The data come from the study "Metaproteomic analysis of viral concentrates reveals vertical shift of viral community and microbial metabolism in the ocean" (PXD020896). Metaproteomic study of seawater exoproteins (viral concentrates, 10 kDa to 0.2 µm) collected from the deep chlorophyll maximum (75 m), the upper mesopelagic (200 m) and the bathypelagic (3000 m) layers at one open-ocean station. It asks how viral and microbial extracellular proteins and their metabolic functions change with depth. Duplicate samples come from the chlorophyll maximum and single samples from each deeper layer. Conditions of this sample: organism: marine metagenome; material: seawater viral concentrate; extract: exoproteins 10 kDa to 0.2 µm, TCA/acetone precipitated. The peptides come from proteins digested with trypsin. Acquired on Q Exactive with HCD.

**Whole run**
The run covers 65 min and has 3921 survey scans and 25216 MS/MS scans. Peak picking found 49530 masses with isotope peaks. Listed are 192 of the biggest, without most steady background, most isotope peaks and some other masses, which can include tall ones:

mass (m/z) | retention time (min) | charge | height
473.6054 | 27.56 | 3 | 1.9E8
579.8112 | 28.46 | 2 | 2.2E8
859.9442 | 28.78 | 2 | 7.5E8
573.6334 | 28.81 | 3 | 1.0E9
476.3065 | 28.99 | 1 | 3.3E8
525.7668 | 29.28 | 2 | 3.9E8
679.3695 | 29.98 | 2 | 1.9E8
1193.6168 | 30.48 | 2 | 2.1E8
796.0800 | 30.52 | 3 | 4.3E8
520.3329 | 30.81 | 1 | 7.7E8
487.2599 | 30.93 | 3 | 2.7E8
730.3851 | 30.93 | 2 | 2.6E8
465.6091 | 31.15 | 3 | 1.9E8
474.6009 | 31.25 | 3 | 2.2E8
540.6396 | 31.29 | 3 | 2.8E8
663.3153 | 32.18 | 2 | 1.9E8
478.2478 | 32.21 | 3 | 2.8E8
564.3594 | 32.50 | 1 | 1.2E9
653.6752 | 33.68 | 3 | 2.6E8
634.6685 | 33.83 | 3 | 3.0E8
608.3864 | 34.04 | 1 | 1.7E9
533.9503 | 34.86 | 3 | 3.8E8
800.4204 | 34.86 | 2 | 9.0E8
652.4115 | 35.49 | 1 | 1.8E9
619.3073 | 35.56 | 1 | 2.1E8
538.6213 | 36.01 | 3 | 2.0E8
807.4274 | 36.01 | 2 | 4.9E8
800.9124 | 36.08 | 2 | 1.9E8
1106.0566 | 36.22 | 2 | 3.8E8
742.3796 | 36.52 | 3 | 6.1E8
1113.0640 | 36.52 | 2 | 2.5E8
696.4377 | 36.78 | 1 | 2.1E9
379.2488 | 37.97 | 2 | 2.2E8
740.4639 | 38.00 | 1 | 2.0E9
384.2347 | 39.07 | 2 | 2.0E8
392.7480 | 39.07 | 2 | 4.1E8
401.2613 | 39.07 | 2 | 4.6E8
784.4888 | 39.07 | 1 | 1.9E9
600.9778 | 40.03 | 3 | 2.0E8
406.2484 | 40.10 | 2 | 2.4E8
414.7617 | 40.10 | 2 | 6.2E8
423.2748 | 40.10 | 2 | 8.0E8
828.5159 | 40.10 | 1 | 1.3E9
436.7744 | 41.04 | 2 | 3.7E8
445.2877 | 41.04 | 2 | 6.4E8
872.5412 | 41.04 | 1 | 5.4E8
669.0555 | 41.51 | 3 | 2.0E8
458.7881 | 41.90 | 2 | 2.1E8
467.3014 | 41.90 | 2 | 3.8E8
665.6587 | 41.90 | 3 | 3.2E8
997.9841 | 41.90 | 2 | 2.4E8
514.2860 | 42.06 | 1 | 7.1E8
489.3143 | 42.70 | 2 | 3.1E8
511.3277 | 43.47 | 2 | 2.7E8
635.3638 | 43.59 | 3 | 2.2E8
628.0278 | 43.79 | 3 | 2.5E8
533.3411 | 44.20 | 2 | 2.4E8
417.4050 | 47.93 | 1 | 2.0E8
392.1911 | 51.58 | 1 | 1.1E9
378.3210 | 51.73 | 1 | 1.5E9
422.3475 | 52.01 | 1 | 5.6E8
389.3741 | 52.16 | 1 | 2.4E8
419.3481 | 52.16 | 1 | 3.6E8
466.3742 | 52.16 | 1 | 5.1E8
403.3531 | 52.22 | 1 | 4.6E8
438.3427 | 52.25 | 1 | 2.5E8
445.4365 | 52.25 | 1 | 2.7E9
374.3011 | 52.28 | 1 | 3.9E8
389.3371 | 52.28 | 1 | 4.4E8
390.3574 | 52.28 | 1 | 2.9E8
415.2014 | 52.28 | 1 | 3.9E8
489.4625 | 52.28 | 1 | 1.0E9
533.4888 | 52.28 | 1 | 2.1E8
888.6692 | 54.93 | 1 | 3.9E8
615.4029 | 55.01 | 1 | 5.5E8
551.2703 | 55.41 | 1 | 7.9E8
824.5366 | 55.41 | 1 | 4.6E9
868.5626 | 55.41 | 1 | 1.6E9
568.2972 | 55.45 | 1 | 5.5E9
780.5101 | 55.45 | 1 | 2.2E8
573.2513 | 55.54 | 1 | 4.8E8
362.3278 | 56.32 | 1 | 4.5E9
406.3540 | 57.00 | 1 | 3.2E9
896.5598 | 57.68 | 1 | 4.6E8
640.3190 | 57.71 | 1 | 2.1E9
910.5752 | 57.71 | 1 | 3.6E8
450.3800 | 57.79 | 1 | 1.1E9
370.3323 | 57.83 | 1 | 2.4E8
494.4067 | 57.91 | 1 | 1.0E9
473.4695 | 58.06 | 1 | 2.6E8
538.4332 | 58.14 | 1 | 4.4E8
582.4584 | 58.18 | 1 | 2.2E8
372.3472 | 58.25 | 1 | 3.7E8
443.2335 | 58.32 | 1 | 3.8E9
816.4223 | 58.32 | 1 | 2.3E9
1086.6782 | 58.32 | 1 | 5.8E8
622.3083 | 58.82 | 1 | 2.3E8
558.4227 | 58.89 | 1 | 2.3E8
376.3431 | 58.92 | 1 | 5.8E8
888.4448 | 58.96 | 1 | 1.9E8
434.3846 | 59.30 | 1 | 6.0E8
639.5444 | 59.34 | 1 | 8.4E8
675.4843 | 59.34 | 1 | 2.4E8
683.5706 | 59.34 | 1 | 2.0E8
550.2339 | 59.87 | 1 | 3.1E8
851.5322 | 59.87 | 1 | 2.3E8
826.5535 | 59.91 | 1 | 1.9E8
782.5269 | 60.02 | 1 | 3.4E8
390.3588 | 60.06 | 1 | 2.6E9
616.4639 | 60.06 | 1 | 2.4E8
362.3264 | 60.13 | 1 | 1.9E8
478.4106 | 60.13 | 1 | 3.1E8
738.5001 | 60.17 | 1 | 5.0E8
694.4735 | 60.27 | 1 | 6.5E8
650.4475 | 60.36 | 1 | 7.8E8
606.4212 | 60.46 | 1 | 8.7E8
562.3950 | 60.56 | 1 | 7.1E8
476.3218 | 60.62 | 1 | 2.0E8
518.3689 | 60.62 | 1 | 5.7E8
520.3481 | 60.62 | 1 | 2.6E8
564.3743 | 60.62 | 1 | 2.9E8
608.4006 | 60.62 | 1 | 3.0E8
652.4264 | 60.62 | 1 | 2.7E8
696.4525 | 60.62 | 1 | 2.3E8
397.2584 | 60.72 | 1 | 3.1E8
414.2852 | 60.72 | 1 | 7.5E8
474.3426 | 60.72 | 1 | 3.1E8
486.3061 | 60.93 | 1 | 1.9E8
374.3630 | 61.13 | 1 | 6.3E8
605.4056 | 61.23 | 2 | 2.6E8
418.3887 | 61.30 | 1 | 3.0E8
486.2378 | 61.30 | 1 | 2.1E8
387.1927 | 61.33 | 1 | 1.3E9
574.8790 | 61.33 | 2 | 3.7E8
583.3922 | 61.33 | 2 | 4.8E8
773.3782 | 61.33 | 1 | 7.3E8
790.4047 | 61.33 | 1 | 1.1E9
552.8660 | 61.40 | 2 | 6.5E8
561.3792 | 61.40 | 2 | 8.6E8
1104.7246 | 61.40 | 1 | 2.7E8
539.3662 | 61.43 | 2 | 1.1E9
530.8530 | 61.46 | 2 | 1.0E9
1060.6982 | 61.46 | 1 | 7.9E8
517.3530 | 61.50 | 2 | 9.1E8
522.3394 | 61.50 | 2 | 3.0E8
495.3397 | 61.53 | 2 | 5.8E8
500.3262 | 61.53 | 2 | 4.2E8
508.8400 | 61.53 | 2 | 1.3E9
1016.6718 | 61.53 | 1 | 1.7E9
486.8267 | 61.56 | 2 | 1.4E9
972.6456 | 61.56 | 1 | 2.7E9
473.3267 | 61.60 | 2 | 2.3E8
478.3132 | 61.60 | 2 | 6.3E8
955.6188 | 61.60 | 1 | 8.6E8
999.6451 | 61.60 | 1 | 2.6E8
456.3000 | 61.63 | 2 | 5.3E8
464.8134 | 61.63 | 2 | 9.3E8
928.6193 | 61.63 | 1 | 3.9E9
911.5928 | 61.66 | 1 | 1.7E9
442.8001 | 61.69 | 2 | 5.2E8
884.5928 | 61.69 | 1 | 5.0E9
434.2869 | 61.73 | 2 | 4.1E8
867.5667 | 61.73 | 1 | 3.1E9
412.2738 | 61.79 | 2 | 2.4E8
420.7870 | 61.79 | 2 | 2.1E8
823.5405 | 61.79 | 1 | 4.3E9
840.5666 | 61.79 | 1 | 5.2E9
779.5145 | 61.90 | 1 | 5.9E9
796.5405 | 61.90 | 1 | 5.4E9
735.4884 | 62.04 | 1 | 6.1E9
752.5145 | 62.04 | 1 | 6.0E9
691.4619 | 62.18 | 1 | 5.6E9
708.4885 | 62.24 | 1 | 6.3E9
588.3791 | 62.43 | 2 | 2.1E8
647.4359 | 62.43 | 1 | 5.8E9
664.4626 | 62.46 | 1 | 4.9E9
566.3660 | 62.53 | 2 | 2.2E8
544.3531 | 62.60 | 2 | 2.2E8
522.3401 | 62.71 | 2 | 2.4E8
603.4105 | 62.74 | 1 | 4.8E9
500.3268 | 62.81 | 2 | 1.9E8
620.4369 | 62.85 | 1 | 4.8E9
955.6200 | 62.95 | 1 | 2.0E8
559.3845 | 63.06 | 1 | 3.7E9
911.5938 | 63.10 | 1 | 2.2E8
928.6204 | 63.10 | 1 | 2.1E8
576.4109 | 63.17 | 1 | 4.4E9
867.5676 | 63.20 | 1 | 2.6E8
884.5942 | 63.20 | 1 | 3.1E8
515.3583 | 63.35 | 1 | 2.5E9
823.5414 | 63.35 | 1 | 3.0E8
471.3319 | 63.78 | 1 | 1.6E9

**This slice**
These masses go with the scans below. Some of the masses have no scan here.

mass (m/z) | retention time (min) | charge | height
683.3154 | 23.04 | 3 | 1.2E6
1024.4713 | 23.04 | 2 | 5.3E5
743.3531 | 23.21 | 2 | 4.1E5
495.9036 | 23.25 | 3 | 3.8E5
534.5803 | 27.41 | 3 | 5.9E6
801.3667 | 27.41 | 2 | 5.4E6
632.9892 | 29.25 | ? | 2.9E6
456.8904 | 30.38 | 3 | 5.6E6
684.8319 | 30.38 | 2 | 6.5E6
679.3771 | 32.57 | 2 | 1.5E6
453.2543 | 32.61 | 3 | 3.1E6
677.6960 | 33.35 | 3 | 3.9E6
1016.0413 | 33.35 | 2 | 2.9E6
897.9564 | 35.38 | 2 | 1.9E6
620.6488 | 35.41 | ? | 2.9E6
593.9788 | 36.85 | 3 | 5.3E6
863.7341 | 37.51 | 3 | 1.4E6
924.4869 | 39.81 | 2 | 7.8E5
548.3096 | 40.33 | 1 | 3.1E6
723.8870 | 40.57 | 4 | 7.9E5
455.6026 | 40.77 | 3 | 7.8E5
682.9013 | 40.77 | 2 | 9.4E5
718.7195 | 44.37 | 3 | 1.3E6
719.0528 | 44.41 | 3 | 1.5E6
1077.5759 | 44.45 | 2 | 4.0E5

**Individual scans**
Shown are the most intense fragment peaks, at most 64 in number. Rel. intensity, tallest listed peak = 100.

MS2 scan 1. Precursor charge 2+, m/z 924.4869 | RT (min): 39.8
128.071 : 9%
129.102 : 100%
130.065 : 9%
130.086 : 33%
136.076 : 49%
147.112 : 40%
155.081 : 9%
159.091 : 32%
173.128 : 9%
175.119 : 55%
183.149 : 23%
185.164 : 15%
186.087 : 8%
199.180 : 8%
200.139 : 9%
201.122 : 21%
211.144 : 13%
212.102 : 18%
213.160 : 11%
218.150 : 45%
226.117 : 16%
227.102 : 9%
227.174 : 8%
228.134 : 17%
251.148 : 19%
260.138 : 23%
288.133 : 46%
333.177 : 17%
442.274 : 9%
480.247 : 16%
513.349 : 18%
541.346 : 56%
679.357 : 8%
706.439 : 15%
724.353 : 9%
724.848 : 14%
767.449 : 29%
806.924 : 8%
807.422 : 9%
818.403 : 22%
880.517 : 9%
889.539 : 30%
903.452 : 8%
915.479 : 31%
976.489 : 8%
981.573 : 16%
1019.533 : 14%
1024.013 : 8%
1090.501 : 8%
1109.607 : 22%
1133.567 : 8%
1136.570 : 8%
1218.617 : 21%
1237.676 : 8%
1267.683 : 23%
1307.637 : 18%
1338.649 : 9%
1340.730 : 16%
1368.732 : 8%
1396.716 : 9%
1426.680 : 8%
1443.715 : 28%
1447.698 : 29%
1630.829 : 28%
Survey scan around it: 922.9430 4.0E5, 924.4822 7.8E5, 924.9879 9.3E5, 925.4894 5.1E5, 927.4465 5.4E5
Ions assigned: y1-18 at 129.102 | y1-17 at 130.086 | y1 at 147.112 | y2-18 at 200.139 | y2-17 at 201.122 | y2 at 218.150 | y3 at 333.177 | b4 at 442.274 | y4 at 480.247 | a5 at 513.349 | b5 at 541.346 | b7 at 767.449 | b8 at 880.517 | precursor-18(2+) at 915.479 | b9 at 981.573 | b11 at 1237.676 | y11 at 1307.637 | a12 at 1340.730 | b12 at 1368.732 | b14 at 1630.829
Rank 1: RALTVPELTQQMFDAK (confidence 0.99)

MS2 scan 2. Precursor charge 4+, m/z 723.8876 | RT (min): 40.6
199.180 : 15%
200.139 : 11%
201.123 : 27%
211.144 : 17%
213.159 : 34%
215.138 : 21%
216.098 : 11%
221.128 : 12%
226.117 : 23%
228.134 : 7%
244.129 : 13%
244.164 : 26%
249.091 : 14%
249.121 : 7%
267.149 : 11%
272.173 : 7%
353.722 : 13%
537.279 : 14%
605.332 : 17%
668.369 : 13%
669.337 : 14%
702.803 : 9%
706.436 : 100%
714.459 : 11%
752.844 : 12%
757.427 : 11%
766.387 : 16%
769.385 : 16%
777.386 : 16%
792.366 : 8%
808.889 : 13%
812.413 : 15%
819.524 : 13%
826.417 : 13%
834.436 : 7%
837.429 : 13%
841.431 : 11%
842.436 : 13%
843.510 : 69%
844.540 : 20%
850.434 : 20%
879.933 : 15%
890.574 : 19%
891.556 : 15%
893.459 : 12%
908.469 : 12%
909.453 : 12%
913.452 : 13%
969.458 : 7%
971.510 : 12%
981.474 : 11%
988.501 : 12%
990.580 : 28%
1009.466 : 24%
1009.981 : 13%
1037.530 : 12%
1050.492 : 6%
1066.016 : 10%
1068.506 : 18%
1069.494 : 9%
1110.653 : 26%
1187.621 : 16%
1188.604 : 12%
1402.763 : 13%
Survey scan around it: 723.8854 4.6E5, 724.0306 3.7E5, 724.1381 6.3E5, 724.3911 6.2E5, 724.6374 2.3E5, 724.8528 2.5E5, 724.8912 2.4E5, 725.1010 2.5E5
Ions assigned: b2 at 213.159 | GVS internal at 244.129 | y6(2+) at 353.722 | y6 at 706.436 | y7 at 819.524 | y8 at 890.574 | b20(2+) at 1037.530 | y10 at 1110.653 | y12 at 1402.763
Rank 1: IVLDSGDGVSHTVPIYEGYALPHAILR (confidence 0.60)

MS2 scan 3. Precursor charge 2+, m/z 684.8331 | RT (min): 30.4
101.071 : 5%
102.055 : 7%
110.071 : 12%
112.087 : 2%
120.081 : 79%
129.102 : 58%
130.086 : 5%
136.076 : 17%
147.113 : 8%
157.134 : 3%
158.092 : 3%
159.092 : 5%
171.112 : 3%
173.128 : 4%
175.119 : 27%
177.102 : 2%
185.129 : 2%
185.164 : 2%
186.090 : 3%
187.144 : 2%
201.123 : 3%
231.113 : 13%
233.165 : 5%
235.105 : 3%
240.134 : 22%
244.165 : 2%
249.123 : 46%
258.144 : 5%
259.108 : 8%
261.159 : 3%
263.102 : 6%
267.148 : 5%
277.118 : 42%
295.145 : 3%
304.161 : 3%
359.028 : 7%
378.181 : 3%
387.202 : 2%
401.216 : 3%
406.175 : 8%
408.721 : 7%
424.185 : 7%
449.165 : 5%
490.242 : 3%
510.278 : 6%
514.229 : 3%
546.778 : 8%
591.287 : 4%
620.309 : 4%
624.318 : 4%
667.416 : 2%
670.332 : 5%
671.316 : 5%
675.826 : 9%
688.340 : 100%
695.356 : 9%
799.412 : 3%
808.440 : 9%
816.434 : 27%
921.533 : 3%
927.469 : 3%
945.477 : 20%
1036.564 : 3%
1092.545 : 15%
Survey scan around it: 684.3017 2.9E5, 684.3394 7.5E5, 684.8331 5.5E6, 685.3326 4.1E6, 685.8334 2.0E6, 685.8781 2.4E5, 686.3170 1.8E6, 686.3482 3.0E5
Ions assigned: a1 at 102.055 | imm. R-17 at 112.087 | imm. F at 120.081 | y1-17 at 158.092 | imm. W at 159.092 | y1 at 175.119 | EK-18 internal at 240.134 | a2 at 249.123 | EK internal at 258.144 | b2-18 at 259.108 | FF-28 internal at 267.148 | b2 at 277.118 | FF internal at 295.145 | y2 at 304.161 | b3-18 at 406.175 | y6(2+) at 408.721 | b3 at 424.185 | y3 at 490.242 | PTWE internal at 514.229 | y8(2+) at 546.778 | y4 at 591.287 | y9(2+) at 620.309 | y5-18 at 670.332 | y5-17 at 671.316 | precursor-18(2+) at 675.826 | y5 at 688.340 | y6-17 at 799.412 | y6 at 816.434 | y7-18 at 927.469 | y7 at 945.477 | y8 at 1092.545
Rank 1: EFFEKPTWER (confidence 0.99)

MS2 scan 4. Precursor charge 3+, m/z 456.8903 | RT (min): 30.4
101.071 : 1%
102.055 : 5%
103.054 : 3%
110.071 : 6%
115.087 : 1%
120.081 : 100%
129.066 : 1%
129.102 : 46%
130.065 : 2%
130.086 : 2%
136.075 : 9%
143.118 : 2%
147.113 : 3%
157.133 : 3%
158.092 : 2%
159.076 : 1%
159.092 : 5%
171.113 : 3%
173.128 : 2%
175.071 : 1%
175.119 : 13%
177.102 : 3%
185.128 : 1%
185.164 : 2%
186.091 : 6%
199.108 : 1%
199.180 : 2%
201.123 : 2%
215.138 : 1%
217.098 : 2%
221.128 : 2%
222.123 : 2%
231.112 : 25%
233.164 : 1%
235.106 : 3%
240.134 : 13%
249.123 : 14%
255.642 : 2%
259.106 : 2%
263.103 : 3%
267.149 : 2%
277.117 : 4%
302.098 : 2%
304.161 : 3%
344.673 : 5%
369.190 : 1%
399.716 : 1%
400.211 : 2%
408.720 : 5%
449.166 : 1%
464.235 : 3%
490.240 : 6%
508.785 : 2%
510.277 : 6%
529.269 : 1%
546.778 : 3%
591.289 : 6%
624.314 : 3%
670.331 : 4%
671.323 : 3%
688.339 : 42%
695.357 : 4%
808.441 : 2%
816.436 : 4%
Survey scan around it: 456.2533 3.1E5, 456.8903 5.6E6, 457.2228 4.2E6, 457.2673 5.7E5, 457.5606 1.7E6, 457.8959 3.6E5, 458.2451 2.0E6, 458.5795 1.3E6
Same neutral mass as scan 3, at another charge and at about the same time. Shared peaks include that scan's y1, y2, y3, y4, y5, y6, y6(2+) and y8(2+).
Ions assigned: a1 at 102.055 | imm. F at 120.081 | y1-17 at 158.092 | imm. W at 159.092 | PT-28 internal at 171.113 | y1 at 175.119 | PT internal at 199.108 | a2 at 249.123 | b2-18 at 259.106 | b2 at 277.117 | y2 at 304.161 | y5(2+) at 344.673 | y6-18(2+) at 399.716 | y6-17(2+) at 400.211 | y6(2+) at 408.720 | y7-18(2+) at 464.235 | y3 at 490.240 | y8(2+) at 546.778 | y4 at 591.289 | y5-18 at 670.331 | y5 at 688.339 | y6 at 816.436
Rank 1: EFFEKPTWER (confidence 0.99)

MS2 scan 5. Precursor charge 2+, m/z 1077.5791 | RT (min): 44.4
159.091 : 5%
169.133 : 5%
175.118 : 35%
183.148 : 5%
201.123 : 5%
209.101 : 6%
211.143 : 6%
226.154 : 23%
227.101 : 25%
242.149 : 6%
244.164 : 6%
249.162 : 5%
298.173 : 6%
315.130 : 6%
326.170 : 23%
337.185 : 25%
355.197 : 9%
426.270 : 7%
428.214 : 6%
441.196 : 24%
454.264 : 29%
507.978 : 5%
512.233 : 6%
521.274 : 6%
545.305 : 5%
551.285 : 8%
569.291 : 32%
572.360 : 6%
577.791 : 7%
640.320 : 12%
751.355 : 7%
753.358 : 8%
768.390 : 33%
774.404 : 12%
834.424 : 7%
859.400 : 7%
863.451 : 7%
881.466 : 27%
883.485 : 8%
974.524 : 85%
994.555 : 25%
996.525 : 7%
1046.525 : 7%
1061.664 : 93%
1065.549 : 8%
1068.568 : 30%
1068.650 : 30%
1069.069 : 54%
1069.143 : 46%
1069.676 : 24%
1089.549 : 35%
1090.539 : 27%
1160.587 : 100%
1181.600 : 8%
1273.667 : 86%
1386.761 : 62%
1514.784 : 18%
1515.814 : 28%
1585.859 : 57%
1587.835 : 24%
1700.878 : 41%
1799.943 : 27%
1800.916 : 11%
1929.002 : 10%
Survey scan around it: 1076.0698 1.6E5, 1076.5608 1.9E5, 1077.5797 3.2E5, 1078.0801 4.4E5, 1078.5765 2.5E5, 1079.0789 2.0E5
Ions assigned: y1 at 175.118 | SI internal at 201.123 | b2 at 226.154 | PE internal at 227.101 | QL internal at 242.149 | DAQ internal at 315.130 | PEV internal at 326.170 | b3-18 at 337.185 | b3 at 355.197 | a4 at 426.270 | DAQL internal at 428.214 | PEVD internal at 441.196 | b4 at 454.264 | PEVDA internal at 512.233 | y4 at 545.305 | b5-18 at 551.285 | b5 at 569.291 | b6 at 640.320 | b7-17 at 751.355 | b7 at 768.390 | y6 at 774.404 | b8-18 at 863.451 | b8 at 881.466 | y8 at 974.524 | b9 at 994.555 | precursor-18(2+) at 1068.568 | precursor-17(2+) at 1069.069 | y9 at 1089.549 | y10 at 1160.587 | y11 at 1273.667 | y12 at 1386.761 | y14 at 1585.859 | y15 at 1700.878 | y16 at 1799.943 | y17 at 1929.002
Rank 1: KPEVDAQLIADSITQQLER (confidence 0.99)

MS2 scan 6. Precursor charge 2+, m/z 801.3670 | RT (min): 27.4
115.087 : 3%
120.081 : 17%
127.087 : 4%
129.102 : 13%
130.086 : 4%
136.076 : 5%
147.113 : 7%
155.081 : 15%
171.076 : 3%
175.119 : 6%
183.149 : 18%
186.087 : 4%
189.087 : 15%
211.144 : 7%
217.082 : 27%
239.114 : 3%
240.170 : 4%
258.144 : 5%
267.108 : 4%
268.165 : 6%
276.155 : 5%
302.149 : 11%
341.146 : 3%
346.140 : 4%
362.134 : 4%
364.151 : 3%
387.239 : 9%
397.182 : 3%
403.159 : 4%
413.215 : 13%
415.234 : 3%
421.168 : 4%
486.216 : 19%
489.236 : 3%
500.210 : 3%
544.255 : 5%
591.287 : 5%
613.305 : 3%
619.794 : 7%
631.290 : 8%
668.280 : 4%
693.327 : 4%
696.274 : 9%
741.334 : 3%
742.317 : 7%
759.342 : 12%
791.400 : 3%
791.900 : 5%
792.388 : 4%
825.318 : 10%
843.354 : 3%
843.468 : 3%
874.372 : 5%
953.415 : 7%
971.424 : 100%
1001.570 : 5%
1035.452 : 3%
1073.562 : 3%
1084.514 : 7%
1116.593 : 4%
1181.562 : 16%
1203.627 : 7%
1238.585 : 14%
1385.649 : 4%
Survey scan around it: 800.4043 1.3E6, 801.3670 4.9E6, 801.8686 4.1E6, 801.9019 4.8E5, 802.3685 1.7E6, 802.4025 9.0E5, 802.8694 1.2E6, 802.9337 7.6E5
Ions assigned: imm. F at 120.081 | GP-28 internal at 127.087 | y1-18 at 129.102 | y1-17 at 130.086 | y1 at 147.113 | GP internal at 155.081 | PL-28 internal at 183.149 | a2 at 189.087 | PL internal at 211.144 | b2 at 217.082 | HE-28 internal at 239.114 | y2-18 at 258.144 | HE internal at 267.108 | GPL internal at 268.165 | y2 at 276.155 | FGP internal at 302.149 | PDQ internal at 341.146 | b3-18 at 346.140 | b3 at 364.151 | b4-18 at 403.159 | y3 at 413.215 | FGPL internal at 415.234 | b4 at 421.168 | y8(2+) at 486.216 | b5-18 at 500.210 | y4 at 544.255 | y10(2+) at 591.287 | b6-18 at 613.305 | y11(2+) at 619.794 | y5 at 631.290 | y12(2+) at 693.327 | PDQSMH internal at 696.274 | y6-18 at 741.334 | y6-17 at 742.317 | y6 at 759.342 | y7 at 874.372 | y8-18 at 953.415 | y8 at 971.424 | y9 at 1084.514 | y10 at 1181.562 | y11 at 1238.585 | y12 at 1385.649
Rank 1: SEFGPLPDQSMHEK (confidence 0.99)

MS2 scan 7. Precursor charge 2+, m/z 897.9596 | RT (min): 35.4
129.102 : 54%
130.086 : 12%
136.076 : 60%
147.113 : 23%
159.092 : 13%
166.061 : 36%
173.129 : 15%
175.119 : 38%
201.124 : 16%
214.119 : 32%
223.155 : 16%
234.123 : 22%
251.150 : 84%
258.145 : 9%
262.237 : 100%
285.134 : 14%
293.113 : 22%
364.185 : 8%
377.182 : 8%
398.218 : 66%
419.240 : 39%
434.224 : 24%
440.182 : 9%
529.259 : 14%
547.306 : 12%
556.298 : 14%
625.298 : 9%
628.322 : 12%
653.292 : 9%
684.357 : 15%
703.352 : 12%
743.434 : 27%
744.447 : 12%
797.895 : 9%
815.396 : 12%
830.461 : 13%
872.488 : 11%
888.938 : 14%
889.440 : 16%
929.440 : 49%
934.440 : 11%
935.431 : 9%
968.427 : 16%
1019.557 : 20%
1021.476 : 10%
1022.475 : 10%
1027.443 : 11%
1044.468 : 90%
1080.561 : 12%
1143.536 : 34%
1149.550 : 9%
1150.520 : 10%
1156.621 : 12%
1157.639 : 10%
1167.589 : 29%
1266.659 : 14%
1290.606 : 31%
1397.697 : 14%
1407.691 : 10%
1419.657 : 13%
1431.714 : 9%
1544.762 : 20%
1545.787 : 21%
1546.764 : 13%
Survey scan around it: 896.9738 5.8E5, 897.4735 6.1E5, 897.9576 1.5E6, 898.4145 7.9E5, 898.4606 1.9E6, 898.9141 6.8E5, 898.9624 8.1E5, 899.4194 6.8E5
Ions assigned: y1-18 at 129.102 | y1-17 at 130.086 | imm. Y at 136.076 | y1 at 147.113 | a2 at 223.155 | b2 at 251.150 | y2-18 at 258.145 | b3 at 398.218 | y4 at 434.224 | b4 at 529.259 | y5 at 547.306 | precursor-17(2+) at 889.440 | y12 at 1266.659 | y13 at 1397.697 | y14 at 1544.762
Rank 1: IHFMLSSYGP[+15.9949]VISAEK (confidence 0.60) or IHFM[+15.9949]LSSYGPVISAEK (confidence 0.25)
These differ only in where the modification sits.

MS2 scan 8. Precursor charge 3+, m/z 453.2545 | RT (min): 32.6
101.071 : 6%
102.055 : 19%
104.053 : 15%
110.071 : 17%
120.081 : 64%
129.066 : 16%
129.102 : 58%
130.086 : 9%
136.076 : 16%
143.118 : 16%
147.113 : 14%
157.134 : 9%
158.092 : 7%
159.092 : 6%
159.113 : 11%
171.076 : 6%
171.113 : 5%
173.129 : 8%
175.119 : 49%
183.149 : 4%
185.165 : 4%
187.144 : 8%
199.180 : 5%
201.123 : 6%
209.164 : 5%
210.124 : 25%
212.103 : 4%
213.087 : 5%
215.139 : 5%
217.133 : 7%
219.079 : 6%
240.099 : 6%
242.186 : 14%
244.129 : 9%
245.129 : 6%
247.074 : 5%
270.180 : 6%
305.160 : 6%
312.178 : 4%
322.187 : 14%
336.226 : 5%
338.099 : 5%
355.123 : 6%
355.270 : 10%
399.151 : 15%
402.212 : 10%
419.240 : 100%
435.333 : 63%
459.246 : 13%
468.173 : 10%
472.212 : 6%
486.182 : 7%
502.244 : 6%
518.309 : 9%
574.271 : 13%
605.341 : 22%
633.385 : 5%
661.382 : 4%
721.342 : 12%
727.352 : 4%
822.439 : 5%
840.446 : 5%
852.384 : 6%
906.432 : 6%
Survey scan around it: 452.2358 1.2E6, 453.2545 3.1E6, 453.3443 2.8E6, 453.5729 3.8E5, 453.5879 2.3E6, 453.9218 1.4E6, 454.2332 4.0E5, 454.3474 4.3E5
Ions assigned: imm. E at 102.055 | imm. F at 120.081 | y1-17 at 158.092 | y1 at 175.119 | y3(2+) at 210.124 | PN[+0.9840] internal at 213.087 | PF-28 internal at 217.133 | b2 at 242.186 | PF internal at 245.129 | y2-17 at 305.160 | y2 at 322.187 | b3 at 355.270 | PN[+0.9840]GE internal at 399.151 | y3-17 at 402.212 | y3 at 419.240 | PN[+0.9840]GES internal at 486.182 | y9(2+) at 502.244 | y4 at 518.309 | y5 at 605.341 | b8-18 at 822.439 | b8 at 840.446 | y8 at 906.432
Rank 1: LKIPN[+0.9840]GESVPFR (confidence 0.95)

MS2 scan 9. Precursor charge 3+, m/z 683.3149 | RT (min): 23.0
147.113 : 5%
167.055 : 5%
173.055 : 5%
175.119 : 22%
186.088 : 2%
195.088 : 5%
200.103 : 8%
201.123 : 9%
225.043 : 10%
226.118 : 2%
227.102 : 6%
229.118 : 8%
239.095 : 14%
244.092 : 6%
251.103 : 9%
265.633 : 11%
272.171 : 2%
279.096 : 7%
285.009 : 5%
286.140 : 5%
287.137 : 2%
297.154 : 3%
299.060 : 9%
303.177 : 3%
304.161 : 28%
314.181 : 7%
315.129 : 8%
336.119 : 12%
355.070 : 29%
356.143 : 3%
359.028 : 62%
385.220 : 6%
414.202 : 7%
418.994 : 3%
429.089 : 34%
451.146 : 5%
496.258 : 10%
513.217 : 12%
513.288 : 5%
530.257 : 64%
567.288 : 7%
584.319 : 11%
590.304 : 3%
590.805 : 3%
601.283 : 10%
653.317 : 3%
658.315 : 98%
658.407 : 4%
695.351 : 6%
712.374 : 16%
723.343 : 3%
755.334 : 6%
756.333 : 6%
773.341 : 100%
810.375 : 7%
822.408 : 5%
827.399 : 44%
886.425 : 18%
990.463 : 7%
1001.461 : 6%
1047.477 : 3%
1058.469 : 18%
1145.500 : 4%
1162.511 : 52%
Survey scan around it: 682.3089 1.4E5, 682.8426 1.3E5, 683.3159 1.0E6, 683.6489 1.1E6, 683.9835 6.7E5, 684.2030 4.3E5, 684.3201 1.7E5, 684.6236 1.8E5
Ions assigned: GD internal at 173.055 | y1 at 175.119 | GQ internal at 186.088 | QA internal at 200.103 | DI-28 internal at 201.123 | GAP internal at 226.118 | PE internal at 227.102 | DI internal at 229.118 | QD internal at 244.092 | DY-28 internal at 251.103 | y4(2+) at 265.633 | DY internal at 279.096 | GDI internal at 286.140 | y2-17 at 287.137 | b3-17 at 297.154 | y2 at 304.161 | b3 at 314.181 | AQD internal at 315.129 | DYG internal at 336.119 | PEE internal at 356.143 | b4 at 385.220 | b8(2+) at 414.202 | DYGD internal at 451.146 | y4 at 530.257 | b6-17 at 567.288 | b6 at 584.319 | y6 at 658.315 | b7-17 at 695.351 | b7 at 712.374 | y7-18 at 755.334 | y7 at 773.341 | b8-17 at 810.375 | b8 at 827.399 | y8 at 886.425 | b9 at 990.463 | y9 at 1001.461 | b10 at 1047.477 | y10 at 1058.469 | b11 at 1162.511
Rank 1: KGQAQAQDYGDIDGAPEER (confidence 0.99)

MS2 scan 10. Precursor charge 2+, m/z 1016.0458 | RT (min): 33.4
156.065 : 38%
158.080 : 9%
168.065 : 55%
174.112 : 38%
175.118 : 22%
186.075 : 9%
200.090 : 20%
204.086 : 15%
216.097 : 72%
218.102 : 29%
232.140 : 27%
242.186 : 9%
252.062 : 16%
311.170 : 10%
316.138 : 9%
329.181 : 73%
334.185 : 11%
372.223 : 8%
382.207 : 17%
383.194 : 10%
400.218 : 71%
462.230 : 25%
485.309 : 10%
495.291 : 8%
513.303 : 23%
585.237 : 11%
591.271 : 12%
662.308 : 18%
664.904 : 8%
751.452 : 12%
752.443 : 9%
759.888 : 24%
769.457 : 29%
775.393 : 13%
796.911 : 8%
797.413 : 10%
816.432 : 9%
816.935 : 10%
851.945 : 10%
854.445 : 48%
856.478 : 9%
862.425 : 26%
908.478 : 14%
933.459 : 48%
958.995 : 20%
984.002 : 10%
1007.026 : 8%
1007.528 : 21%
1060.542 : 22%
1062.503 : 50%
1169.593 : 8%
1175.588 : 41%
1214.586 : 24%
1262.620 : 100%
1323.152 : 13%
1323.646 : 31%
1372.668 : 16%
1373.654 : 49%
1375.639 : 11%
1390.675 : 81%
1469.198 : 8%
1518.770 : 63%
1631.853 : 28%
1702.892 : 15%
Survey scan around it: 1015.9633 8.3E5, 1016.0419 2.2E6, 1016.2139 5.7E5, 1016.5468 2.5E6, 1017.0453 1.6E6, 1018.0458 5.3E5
Ions assigned: y1 at 175.118 | b2 at 216.097 | y2 at 232.140 | LK internal at 242.186 | b3-18 at 311.170 | b3 at 329.181 | a4 at 372.223 | b4-18 at 382.207 | b4-17 at 383.194 | b4 at 400.218 | y4 at 462.230 | a5 at 485.309 | b5-18 at 495.291 | b5 at 513.303 | y5 at 591.271 | y6 at 662.308 | y14(2+) at 759.888 | b7 at 769.457 | y7 at 775.393 | y15(2+) at 816.432 | y15(2+) M+1 at 816.935 | y16(2+) at 851.945 | b8 at 856.478 | y8 at 862.425 | y9 at 933.459 | precursor-18(2+) at 1007.026 | precursor-17(2+) at 1007.528 | y10 at 1062.503 | y11 at 1175.588 | y12 at 1262.620 | y13-18 at 1372.668 | y13-17 at 1373.654 | y13 at 1390.675 | y14 at 1518.770 | y15 at 1631.853 | y16 at 1702.892
Rank 1: SQLALKQSLEASLAETEGR (confidence 0.90)

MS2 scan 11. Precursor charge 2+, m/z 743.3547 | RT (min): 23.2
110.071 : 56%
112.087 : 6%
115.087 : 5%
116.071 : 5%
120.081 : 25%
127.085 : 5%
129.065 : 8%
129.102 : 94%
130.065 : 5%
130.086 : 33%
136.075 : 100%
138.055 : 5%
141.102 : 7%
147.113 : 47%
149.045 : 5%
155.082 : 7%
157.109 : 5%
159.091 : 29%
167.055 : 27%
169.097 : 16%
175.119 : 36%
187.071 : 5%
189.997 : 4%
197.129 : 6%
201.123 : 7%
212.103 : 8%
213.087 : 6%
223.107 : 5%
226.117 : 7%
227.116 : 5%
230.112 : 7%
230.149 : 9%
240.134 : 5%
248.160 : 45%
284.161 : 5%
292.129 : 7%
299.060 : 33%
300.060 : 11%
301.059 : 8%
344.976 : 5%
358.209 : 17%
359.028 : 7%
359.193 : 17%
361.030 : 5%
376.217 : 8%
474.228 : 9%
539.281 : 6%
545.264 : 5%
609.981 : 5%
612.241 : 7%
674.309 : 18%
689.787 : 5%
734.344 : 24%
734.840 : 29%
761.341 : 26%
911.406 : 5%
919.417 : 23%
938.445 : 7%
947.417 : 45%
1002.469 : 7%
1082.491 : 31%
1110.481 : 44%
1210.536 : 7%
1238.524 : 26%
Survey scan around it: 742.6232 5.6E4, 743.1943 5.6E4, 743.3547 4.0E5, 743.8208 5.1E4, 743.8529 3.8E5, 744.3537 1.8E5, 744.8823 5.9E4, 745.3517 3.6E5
Ions assigned: imm. R-17 at 112.087 | y1-18 at 129.102 | y1-17 at 130.086 | imm. Y at 136.075 | y1 at 147.113 | imm. W at 159.091 | QT-18 internal at 212.103 | b2-17 at 227.116 | QT internal at 230.112 | y2-18 at 230.149 | y2 at 248.160 | YQ internal at 292.129 | y3-18 at 358.209 | y3-17 at 359.193 | y3 at 376.217 | b4 at 474.228 | y4 at 539.281 | b5 at 545.264 | b6 at 674.309 | precursor-18(2+) at 734.344 | precursor-17(2+) at 734.840 | b7 at 761.341 | b8 at 947.417 | a9 at 1082.491 | b9 at 1110.481
Rank 1: SRTEAESWYQTK (confidence 0.98)

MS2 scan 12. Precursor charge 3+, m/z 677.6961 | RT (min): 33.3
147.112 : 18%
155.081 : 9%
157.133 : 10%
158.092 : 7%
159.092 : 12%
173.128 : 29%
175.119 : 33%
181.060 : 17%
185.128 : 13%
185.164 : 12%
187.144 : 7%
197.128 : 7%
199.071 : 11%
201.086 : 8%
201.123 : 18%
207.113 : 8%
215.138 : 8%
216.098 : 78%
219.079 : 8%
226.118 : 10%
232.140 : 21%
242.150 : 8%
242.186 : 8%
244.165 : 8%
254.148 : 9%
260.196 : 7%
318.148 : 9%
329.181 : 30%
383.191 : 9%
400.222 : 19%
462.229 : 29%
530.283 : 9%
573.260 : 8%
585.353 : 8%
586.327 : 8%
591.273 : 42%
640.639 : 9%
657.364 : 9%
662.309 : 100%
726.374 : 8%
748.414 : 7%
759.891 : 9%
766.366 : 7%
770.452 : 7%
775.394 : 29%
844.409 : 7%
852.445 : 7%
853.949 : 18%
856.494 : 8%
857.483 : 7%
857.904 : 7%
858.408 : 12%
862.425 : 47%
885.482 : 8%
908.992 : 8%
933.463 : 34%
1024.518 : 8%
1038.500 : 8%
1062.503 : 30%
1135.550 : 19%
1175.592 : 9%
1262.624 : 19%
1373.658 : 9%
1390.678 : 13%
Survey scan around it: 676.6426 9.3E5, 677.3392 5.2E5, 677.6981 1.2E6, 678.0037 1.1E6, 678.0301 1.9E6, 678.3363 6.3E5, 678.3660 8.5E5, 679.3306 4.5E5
Same neutral mass as scan 10, in a different charge state and at about the same time. Shared peaks include scan 10's y7, y8, y9, y10, y11, y12, y13 and y14(2+).
Ions assigned: LA-28 internal at 157.133 | y1-17 at 158.092 | SL-28 internal at 173.128 | y1 at 175.119 | LA internal at 185.128 | b2-17 at 199.071 | EA internal at 201.086 | SL internal at 201.123 | b2 at 216.098 | y2 at 232.140 | QL internal at 242.150 | LK internal at 242.186 | b3 at 329.181 | b4-17 at 383.191 | b4 at 400.222 | y4 at 462.229 | y5-18 at 573.260 | y5 at 591.273 | y6 at 662.309 | y14(2+) at 759.891 | y7 at 775.394 | y8-18 at 844.409 | b8 at 856.494 | y8 at 862.425 | y9 at 933.463 | y10 at 1062.503 | y11 at 1175.592 | y12 at 1262.624 | y13-17 at 1373.658 | y13 at 1390.678
Rank 1: SQLALKQSLEASLAETEGR (confidence 0.99)

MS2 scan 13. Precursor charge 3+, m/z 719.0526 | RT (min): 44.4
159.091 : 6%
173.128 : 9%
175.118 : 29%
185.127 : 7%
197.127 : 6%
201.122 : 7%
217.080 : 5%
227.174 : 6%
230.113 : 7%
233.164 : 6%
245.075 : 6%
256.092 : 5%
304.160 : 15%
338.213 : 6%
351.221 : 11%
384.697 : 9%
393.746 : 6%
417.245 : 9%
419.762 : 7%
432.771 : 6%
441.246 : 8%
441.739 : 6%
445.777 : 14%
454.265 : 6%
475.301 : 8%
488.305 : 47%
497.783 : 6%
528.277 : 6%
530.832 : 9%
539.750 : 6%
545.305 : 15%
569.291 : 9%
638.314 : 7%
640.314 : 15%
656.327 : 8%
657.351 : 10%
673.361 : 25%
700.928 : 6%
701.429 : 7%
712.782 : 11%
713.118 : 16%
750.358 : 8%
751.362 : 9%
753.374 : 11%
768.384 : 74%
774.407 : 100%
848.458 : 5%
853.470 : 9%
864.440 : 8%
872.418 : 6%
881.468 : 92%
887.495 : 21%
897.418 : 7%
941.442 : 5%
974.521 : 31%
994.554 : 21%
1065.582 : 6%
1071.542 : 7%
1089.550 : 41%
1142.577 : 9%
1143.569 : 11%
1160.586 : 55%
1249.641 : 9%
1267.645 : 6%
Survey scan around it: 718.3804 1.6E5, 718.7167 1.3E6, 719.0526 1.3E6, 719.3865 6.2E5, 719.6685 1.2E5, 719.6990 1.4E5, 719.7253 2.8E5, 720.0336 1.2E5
Ions assigned: SI-28 internal at 173.128 | y1 at 175.118 | IA internal at 185.127 | SI internal at 201.122 | LI internal at 227.174 | TQ internal at 230.113 | y2 at 304.160 | b7(2+) at 384.697 | y3 at 417.245 | b4 at 454.265 | b9(2+) at 497.783 | y4-17 at 528.277 | y4 at 545.305 | b5 at 569.291 | y5-17 at 656.327 | y5 at 673.361 | b7-17 at 751.362 | b7 at 768.384 | y6 at 774.407 | a8 at 853.470 | b8-17 at 864.440 | b8 at 881.468 | y7 at 887.495 | y8 at 974.521 | b9 at 994.554 | b10 at 1065.582 | y9-18 at 1071.542 | y9 at 1089.550 | y10-18 at 1142.577 | y10-17 at 1143.569 | y10 at 1160.586 | b12-18 at 1249.641 | b12 at 1267.645
Rank 1: KPEVDAQLIADSITQQLER selected as M+1 (confidence 0.99)

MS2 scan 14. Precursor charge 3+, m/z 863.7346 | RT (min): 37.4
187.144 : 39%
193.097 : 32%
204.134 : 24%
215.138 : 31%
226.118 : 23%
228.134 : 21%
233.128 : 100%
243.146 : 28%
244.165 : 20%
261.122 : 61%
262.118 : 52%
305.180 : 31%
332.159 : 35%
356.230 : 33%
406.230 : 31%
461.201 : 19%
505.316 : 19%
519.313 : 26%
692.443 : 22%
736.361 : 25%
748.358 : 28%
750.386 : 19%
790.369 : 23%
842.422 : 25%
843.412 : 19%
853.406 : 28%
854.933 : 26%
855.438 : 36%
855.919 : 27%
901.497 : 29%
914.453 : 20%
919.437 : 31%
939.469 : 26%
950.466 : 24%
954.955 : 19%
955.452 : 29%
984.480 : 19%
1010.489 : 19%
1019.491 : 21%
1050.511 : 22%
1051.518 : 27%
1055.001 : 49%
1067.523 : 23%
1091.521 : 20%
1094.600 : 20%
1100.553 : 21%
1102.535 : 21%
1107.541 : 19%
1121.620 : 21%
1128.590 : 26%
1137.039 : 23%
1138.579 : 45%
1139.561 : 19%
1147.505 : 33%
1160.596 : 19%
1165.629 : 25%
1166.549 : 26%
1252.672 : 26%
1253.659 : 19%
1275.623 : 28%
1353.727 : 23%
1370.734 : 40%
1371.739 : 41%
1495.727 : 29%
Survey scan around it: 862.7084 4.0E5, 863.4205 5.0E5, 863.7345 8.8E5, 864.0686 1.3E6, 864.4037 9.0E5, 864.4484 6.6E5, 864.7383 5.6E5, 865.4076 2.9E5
Ions assigned: a2 at 193.097 | y2 at 204.134 | y3 at 305.180 | PYA internal at 332.159 | y4 at 406.230 | PYAE internal at 461.201 | y5 at 519.313 | y14(2+) at 748.358 | y22(3+) at 790.369 | y16-17(2+) at 853.406 | y17(2+) at 919.437 | y9 at 939.469 | y18(2+) at 954.955 | y18(2+) M+1 at 955.452 | y19-18(2+) at 1010.489 | y19(2+) at 1019.491 | y10-17 at 1050.511 | y10-17 M+1 at 1051.518 | y20(2+) at 1055.001 | y10 at 1067.523 | y11 at 1138.579 | y12 at 1275.623 | y14 at 1495.727
Rank 1: GYPYAEADQVGYHAQSAFDLTTGK (confidence 0.99)

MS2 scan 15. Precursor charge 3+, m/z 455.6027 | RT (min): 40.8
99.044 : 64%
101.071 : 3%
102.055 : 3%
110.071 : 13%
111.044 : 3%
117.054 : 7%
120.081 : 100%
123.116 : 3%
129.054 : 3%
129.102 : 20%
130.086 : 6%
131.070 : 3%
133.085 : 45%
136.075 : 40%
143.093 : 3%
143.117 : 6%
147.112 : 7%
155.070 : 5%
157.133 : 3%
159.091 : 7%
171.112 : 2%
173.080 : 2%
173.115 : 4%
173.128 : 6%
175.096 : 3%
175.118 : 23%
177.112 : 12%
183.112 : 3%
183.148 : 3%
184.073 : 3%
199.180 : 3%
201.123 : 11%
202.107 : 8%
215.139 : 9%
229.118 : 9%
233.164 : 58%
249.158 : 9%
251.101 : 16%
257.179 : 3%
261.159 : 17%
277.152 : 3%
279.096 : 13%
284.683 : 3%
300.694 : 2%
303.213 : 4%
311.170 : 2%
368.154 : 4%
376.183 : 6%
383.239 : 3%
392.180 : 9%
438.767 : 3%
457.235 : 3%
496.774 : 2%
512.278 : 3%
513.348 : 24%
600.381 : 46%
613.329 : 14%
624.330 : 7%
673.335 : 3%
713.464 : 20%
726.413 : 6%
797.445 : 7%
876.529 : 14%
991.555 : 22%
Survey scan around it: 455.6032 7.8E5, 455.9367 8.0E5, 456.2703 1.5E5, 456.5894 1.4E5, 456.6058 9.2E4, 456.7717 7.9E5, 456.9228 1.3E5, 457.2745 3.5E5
Ions assigned: imm. F at 120.081 | imm. Y at 136.075 | LS-28 internal at 173.128 | y1 at 175.118 | LS-18 internal at 183.112 | LS internal at 201.123 | ID internal at 229.118 | a2 at 233.164 | YL-28 internal at 249.158 | DY-28 internal at 251.101 | y4(2+) at 257.179 | b2 at 261.159 | YL internal at 277.152 | DY internal at 279.096 | y5(2+) at 300.694 | y2 at 303.213 | FID internal at 376.183 | IDY internal at 392.180 | y7(2+) at 438.767 | y4 at 513.348 | y5 at 600.381 | y6 at 713.464 | y7 at 876.529 | y8 at 991.555
Rank 1: LFIDYLSPLKR (confidence 0.99)

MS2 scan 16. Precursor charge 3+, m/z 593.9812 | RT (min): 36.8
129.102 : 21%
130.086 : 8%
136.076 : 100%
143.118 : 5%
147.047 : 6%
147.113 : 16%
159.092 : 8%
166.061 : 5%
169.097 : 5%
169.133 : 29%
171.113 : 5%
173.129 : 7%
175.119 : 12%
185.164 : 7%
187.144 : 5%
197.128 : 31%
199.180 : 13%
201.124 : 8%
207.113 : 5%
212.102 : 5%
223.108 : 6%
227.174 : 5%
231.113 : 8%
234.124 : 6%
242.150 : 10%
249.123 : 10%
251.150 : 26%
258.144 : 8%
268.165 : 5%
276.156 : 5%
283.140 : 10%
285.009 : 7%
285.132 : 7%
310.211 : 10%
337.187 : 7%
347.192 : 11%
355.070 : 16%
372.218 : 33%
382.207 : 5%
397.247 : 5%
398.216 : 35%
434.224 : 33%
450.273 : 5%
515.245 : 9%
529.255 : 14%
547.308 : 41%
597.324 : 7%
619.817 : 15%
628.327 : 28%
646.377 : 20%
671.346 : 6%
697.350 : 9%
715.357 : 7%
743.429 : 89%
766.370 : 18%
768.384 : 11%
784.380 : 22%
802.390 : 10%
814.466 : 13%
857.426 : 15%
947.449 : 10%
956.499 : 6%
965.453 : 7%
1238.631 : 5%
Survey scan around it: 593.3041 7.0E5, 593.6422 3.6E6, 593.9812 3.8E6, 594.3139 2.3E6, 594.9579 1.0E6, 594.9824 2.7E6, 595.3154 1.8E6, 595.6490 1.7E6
Ions assigned: y1-18 at 129.102 | y1-17 at 130.086 | imm. Y at 136.076 | y1 at 147.113 | PV-28 internal at 169.133 | LS-28 internal at 173.129 | PV internal at 197.128 | LS internal at 201.124 | b2 at 251.150 | y2-18 at 258.144 | y2 at 276.156 | HF internal at 285.132 | PVI internal at 310.211 | y3 at 347.192 | y7(2+) at 372.218 | PVIS internal at 397.247 | b3 at 398.216 | y4 at 434.224 | b4 at 529.255 | y5 at 547.308 | PVISAE internal at 597.324 | y6 at 646.377 | y7 at 743.429
Rank 1: IHFMLSSYGPVISAEK selected as M+1 (confidence 0.90)

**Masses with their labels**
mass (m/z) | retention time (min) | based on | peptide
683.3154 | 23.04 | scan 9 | KGQAQAQDYGDIDGAPEER
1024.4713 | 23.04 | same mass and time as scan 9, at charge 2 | KGQAQAQDYGDIDGAPEER
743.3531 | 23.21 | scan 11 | SRTEAESWYQTK
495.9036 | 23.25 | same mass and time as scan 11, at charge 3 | SRTEAESWYQTK
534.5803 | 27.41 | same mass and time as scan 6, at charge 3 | SEFGPLPDQSMHEK
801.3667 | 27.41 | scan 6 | SEFGPLPDQSMHEK
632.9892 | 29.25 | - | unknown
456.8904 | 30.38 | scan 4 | EFFEKPTWER
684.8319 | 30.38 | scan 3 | EFFEKPTWER
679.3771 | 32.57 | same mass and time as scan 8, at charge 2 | LKIPN[+0.9840]GESVPFR
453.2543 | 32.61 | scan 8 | LKIPN[+0.9840]GESVPFR
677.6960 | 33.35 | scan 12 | SQLALKQSLEASLAETEGR
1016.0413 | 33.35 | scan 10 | SQLALKQSLEASLAETEGR
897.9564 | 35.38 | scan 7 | IHFMLSSYGP[+15.9949]VISAEK (site uncertain)
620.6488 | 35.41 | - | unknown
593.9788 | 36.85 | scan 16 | IHFMLSSYGPVISAEK selected as M+1
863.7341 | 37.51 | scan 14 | GYPYAEADQVGYHAQSAFDLTTGK
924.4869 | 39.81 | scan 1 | RALTVPELTQQMFDAK
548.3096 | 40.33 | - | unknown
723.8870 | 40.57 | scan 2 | IVLDSGDGVSHTVPIYEGYALPHAILR (uncertain)
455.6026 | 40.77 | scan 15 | LFIDYLSPLKR
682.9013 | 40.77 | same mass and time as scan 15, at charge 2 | LFIDYLSPLKR
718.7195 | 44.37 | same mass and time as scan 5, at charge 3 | KPEVDAQLIADSITQQLER
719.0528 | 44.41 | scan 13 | KPEVDAQLIADSITQQLER selected as M+1
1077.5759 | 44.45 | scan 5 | KPEVDAQLIADSITQQLER